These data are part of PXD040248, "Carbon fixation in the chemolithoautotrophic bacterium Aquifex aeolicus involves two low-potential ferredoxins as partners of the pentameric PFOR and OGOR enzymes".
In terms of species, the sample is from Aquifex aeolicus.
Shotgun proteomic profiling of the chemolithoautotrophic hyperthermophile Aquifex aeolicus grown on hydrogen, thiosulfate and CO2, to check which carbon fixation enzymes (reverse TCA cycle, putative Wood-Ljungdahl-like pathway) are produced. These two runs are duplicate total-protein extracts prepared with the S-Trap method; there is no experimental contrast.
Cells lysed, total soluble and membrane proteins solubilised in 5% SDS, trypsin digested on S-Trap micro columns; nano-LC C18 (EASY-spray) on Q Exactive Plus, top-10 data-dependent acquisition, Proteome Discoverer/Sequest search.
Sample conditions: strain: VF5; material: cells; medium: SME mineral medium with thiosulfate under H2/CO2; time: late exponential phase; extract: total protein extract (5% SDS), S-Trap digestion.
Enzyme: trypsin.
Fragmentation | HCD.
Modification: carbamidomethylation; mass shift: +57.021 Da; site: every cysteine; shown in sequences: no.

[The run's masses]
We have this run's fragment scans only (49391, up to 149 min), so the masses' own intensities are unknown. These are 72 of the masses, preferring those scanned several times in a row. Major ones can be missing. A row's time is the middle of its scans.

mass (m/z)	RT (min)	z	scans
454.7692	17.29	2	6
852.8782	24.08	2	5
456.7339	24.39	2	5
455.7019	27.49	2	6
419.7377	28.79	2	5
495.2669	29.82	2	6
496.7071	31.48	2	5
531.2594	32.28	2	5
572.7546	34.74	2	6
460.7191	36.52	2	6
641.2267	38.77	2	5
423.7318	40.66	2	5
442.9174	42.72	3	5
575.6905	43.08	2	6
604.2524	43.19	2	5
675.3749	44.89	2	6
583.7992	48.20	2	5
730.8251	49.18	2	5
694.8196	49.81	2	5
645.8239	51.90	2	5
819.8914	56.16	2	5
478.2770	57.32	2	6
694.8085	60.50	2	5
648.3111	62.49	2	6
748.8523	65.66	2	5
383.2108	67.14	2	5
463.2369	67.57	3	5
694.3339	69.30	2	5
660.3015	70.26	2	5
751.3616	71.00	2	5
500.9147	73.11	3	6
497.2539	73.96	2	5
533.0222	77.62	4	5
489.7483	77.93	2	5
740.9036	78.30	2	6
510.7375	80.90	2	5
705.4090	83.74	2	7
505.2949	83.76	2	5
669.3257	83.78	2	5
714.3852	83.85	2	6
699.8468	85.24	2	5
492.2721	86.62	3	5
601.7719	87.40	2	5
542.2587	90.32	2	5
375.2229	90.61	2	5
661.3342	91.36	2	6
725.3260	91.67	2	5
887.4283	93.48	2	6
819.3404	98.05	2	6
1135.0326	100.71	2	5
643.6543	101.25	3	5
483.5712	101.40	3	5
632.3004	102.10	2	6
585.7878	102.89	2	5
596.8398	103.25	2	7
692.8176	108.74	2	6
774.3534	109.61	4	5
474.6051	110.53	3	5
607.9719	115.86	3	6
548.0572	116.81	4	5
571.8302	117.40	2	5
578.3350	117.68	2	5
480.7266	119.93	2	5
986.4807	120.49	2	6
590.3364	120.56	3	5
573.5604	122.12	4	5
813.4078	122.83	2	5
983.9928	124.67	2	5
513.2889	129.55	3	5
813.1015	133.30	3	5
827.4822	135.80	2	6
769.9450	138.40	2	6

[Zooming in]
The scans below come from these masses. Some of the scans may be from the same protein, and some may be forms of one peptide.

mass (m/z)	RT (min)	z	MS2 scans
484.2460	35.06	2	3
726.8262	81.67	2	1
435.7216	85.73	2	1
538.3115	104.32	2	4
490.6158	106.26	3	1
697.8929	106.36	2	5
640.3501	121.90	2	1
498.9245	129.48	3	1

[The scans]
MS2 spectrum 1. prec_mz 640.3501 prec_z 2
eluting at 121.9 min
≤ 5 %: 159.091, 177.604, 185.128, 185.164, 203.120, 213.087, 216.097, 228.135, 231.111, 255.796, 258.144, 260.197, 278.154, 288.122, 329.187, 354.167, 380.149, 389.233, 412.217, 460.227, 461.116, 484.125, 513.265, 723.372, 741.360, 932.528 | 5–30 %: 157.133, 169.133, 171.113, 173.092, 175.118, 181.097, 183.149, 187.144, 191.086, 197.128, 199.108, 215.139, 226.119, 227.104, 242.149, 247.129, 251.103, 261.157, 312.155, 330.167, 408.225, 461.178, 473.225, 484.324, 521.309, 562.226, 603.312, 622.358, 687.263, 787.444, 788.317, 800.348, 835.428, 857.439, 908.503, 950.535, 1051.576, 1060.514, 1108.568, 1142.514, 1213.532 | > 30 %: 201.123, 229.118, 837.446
Sequence: DITLSQTIFNK (very high)
From: TolC family protein (aq_1332, O67351)
Fragment matches: internal IT-CO at 187.144; internal IT-H2O at 197.128; a2+ at 201.123; internal IT at 215.139; internal SQ at 216.097; b2+ at 229.118; y2+ at 261.157; b3-H2O+ at 312.155; b3+ at 330.167; y3+ at 408.225; y4+ at 521.309; y5+ at 622.358; y7+ at 837.446; y8-H2O+ at 932.528; y8+ at 950.535; y9+ at 1051.576

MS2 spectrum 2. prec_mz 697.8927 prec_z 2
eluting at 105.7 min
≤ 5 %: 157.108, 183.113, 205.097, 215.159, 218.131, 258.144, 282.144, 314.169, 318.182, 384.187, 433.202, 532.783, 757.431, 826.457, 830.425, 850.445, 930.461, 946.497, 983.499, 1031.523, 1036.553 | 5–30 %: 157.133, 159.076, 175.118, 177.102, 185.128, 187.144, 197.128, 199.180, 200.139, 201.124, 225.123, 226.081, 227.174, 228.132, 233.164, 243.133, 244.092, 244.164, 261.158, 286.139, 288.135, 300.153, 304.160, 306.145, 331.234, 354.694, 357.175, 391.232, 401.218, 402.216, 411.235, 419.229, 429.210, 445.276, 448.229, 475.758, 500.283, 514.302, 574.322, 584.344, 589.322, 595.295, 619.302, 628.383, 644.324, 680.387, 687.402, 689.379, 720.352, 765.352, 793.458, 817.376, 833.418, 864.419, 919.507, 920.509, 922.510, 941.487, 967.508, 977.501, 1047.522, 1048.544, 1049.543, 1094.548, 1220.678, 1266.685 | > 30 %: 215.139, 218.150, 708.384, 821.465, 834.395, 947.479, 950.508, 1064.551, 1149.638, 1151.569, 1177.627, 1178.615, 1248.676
Sequence: RYQFIIENLAK (very high)
From: Large ribosomal subunit protein uL3 (rplC, O66431)
Fragment matches: y2-H2O+ at 200.139; y2-NH3+ at 201.124; y2+ at 218.150; y3+ at 331.234; b5++ at 354.694; internal IEN at 357.175; b6++ at 411.235; y4+ at 445.276; b3+ at 448.229; b7++ at 475.758; b8++ at 532.783; y5+ at 574.322; b9++ at 589.322; b4+ at 595.295; a5+ at 680.387; y6+ at 687.402; p-NH3++ at 689.379; b5+ at 708.384; b6+ at 821.465; a7+ at 922.510; b7+ at 950.508; a8+ at 1036.553; b8-NH3+ at 1047.522; b8+ at 1064.551; a9+ at 1149.638; b9+ at 1177.627; y10-H2O+ at 1220.678; b10+ at 1248.676

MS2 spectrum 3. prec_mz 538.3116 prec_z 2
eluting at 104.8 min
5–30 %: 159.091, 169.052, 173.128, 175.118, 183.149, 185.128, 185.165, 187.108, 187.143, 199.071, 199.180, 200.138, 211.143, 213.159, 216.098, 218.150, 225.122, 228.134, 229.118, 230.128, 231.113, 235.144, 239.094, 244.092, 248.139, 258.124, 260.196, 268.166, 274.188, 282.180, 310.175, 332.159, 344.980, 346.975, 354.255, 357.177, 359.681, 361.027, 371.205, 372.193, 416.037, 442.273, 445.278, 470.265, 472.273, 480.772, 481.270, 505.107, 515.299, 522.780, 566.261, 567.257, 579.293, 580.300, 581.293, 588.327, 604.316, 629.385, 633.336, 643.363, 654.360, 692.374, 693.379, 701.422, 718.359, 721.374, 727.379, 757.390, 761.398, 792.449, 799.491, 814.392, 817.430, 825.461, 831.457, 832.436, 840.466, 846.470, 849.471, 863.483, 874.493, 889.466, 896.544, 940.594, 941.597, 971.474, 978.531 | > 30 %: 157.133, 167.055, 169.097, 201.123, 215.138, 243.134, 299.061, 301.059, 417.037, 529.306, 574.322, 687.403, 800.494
Against scan 2, this peptide measures about 319.16 Da lighter. Shared peaks include that scan's y2+, y4+, y5+ and y6+.
Sequence: QFIIENLAK (very high)
From: Large ribosomal subunit protein uL3 (rplC, O66431)
Fragment matches: y2-H2O+ at 200.138; y2-NH3+ at 201.123; y2+ at 218.150; a2+ at 248.139; b2-H2O+ at 258.124; internal IEN at 357.177; b3-H2O+ at 371.205; b3-NH3+ at 372.193; y4+ at 445.278; internal IIEN at 470.265; p-H2O++ at 529.306; y5+ at 574.322; y6+ at 687.403; b6-H2O+ at 727.379; y7+ at 800.494; b7-H2O+ at 840.466

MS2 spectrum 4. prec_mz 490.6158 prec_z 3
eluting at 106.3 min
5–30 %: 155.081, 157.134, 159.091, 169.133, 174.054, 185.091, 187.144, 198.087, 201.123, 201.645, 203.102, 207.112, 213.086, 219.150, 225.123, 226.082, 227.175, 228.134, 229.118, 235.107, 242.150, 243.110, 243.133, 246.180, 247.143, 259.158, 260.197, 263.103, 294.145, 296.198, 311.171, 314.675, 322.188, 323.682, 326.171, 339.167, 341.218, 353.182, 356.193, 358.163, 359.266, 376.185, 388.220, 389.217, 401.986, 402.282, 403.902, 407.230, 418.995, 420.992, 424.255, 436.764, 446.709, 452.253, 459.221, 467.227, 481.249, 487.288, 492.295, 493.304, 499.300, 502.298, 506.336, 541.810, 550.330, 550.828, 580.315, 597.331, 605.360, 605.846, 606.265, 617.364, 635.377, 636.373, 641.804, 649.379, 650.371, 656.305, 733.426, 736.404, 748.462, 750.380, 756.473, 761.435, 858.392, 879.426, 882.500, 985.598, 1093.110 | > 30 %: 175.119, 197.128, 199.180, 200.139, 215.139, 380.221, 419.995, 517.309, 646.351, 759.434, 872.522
Sequence: ELQNLILEDVKR (very high)
From: TolC family protein (aq_1332, O67351)
Fragment matches: y1+ at 175.119; y3++ at 201.645; a2+ at 215.139; b2-H2O+ at 225.123; b2+ at 243.133; y4++ at 259.158; y5-H2O++ at 314.675; y5++ at 323.682; internal NLI at 341.218; b3-H2O+ at 353.182; internal LQN at 356.193; internal LED at 358.163; y6++ at 380.221; y3+ at 402.282; y7++ at 436.764; b4-H2O+ at 467.227; y8++ at 493.304; y4-H2O+ at 499.300; y4+ at 517.309; y9-NH3++ at 541.810; y9++ at 550.330; y9++ isotope at 550.828; y10-NH3++ at 605.846; y5+ at 646.351; y6+ at 759.434; y7+ at 872.522; y8+ at 985.598

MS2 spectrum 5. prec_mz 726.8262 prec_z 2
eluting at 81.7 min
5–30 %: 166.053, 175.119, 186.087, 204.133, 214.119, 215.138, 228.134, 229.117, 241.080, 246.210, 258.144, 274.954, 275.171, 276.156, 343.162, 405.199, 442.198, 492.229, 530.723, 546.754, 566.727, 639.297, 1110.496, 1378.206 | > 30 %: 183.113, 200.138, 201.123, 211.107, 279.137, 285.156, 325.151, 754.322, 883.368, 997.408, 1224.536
Sequence: EVNLNEDFSEEK (very high)
From: TolC family protein (aq_1332, O67351)
Fragment matches: internal NL-CO at 200.138; a2+ at 201.123; b2-H2O+ at 211.107; internal VN at 214.119; internal NL at 228.134; b2+ at 229.117; y2-H2O+ at 258.144; y2+ at 276.156; b3-H2O+ at 325.151; b3+ at 343.162; y3+ at 405.199; y4+ at 492.229; y5+ at 639.297; y6+ at 754.322; y7+ at 883.368; y8+ at 997.408; y9+ at 1110.496; y10+ at 1224.536

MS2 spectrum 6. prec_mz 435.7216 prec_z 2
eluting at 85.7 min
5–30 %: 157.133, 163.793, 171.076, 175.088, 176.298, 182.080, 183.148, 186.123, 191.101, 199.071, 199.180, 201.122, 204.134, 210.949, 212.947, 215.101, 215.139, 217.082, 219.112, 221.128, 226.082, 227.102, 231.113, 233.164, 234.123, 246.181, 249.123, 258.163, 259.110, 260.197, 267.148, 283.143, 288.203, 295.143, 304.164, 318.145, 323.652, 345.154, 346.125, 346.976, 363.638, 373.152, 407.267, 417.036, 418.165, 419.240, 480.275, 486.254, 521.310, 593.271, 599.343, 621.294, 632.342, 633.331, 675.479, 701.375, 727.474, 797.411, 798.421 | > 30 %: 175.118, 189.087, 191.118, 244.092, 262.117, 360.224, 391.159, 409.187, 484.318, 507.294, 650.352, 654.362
Sequence: DTFFNVK (high)
From: TolC family protein (aq_1332, O67351)
Fragment matches: a2+ at 189.087; b2-H2O+ at 199.071; b2+ at 217.082; y2+ at 246.181; y3+ at 360.224; internal FFN at 409.187; y4+ at 507.294; y5+ at 654.362

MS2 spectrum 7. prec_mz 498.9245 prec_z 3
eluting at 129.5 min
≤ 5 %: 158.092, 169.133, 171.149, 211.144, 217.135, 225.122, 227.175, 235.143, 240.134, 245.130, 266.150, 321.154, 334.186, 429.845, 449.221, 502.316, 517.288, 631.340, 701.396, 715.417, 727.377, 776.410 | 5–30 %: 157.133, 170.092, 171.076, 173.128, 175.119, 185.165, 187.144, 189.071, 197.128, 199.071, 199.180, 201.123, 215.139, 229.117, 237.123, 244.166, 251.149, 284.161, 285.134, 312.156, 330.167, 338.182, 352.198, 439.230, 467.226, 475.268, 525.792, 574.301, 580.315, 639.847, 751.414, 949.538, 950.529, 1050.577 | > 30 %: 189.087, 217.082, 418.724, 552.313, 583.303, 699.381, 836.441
Sequence: DTLDTLHFLTYR (very high)
From: TolC family protein (aq_1332, O67351)
Fragment matches: y1-NH3+ at 158.092; y1+ at 175.119; internal TL-CO at 187.144; a2+ at 189.087; internal TL-H2O at 197.128; b2-H2O+ at 199.071; internal LD-CO at 201.123; internal TL at 215.139; b2+ at 217.082; internal LD at 229.117; internal LH at 251.149; internal HF at 285.134; b3-H2O+ at 312.156; y2-NH3+ at 321.154; b3+ at 330.167; internal TLH-H2O at 334.186; y2+ at 338.182; internal TLH at 352.198; y6++ at 418.724; y3+ at 439.230; internal DTLH at 467.226; y7++ at 475.268; y8++ at 525.792; y4+ at 552.313; y9-H2O++ at 574.301; y9++ at 583.303; y10-NH3++ at 631.340; y10++ at 639.847; y5+ at 699.381; y6+ at 836.441; y7+ at 949.538; y8+ at 1050.577

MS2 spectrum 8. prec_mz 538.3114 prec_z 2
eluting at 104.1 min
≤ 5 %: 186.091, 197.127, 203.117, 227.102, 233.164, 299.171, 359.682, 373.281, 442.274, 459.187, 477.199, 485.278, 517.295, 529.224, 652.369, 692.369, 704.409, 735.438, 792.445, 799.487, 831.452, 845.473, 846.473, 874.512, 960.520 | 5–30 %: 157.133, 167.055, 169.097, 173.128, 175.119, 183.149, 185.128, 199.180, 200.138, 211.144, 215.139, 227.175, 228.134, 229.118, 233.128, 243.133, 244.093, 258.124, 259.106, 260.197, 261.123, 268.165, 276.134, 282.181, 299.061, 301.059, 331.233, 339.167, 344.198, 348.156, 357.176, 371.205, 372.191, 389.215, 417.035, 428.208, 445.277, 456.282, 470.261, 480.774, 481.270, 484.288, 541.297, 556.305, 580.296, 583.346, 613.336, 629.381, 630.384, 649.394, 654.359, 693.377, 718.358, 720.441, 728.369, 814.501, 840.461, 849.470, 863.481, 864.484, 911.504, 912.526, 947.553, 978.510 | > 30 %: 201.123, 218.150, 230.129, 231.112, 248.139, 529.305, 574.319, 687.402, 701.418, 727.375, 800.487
Same precursor as scan 3. Recurring here: scan 3's y2+, y4+, y5+, y6+ and y7+.
Sequence: QFIIENLAK (very high)
From: Large ribosomal subunit protein uL3 (rplC, O66431)
Fragment matches: internal LA-CO at 157.133; internal LA at 185.128; internal II-CO at 199.180; y2-H2O+ at 200.138; y2-NH3+ at 201.123; internal IE-CO at 215.139; y2+ at 218.150; internal II at 227.175; internal NL at 228.134; internal IE at 243.133; internal EN at 244.093; a2+ at 248.139; b2-H2O+ at 258.124; b2-NH3+ at 259.106; b2+ at 276.134; internal NLA at 299.171; y3+ at 331.233; internal IEN-H2O at 339.167; internal IEN at 357.176; b3-H2O+ at 371.205; b3-NH3+ at 372.191; b3+ at 389.215; y4+ at 445.277; internal IIEN at 470.261; b4-H2O+ at 484.288; b4-NH3+ at 485.278; p-H2O++ at 529.305; y5-H2O+ at 556.305; y5+ at 574.319; b5-H2O+ at 613.336; y6+ at 687.402; b6-H2O+ at 727.375; y7+ at 800.487; b7-H2O+ at 840.461; b8-H2O+ at 911.504; y8+ at 947.553

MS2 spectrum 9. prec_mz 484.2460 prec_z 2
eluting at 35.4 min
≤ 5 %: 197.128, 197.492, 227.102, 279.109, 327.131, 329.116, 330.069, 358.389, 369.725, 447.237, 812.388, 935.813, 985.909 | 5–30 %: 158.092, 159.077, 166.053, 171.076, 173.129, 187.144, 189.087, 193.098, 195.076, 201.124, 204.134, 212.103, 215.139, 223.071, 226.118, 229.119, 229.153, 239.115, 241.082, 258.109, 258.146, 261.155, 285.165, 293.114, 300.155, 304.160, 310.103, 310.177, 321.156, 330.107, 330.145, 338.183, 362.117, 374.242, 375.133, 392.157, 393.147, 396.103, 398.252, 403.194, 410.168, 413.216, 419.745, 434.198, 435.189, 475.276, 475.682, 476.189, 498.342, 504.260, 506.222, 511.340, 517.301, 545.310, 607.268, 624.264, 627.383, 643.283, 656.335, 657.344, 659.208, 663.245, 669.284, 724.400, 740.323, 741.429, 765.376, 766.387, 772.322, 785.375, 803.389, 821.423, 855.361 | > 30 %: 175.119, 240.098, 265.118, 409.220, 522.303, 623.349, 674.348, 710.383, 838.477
Sequence: EQSTIAYR (very high)
From: Large ribosomal subunit protein uL3 (rplC, O66431)
Fragment matches: y1-NH3+ at 158.092; y1+ at 175.119; b2-H2O+ at 240.098; b2-NH3+ at 241.082; b2+ at 258.109; y2-NH3+ at 321.156; b3-H2O+ at 327.131; y2+ at 338.183; y3+ at 409.220; y4+ at 522.303; y5+ at 623.349; y6+ at 710.383; y7-NH3+ at 821.423

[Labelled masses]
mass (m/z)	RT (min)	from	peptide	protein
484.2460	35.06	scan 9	EQSTIAYR	rplC
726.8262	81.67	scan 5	EVNLNEDFSEEK	TolC family protein (O67351)
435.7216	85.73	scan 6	DTFFNVK	TolC family protein (O67351)
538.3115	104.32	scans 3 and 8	QFIIENLAK	rplC
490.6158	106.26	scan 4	ELQNLILEDVKR	TolC family protein (O67351)
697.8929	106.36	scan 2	RYQFIIENLAK	rplC
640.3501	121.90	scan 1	DITLSQTIFNK	TolC family protein (O67351)
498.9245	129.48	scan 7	DTLDTLHFLTYR	TolC family protein (O67351)

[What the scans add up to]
- Scans 1, 4, 5, 6 and 7: 5 peptides of TolC family protein (aq_1332, O67351). These scans cover residues 88-98, 112-123, 219-230, 328-334 and 391-402 of its 415 residues.
- Scans 2, 3, 8 and 9: 3 peptides of Large ribosomal subunit protein uL3 (rplC, O66431). These scans cover residues 206-213 and 222-232 of its 241 residues.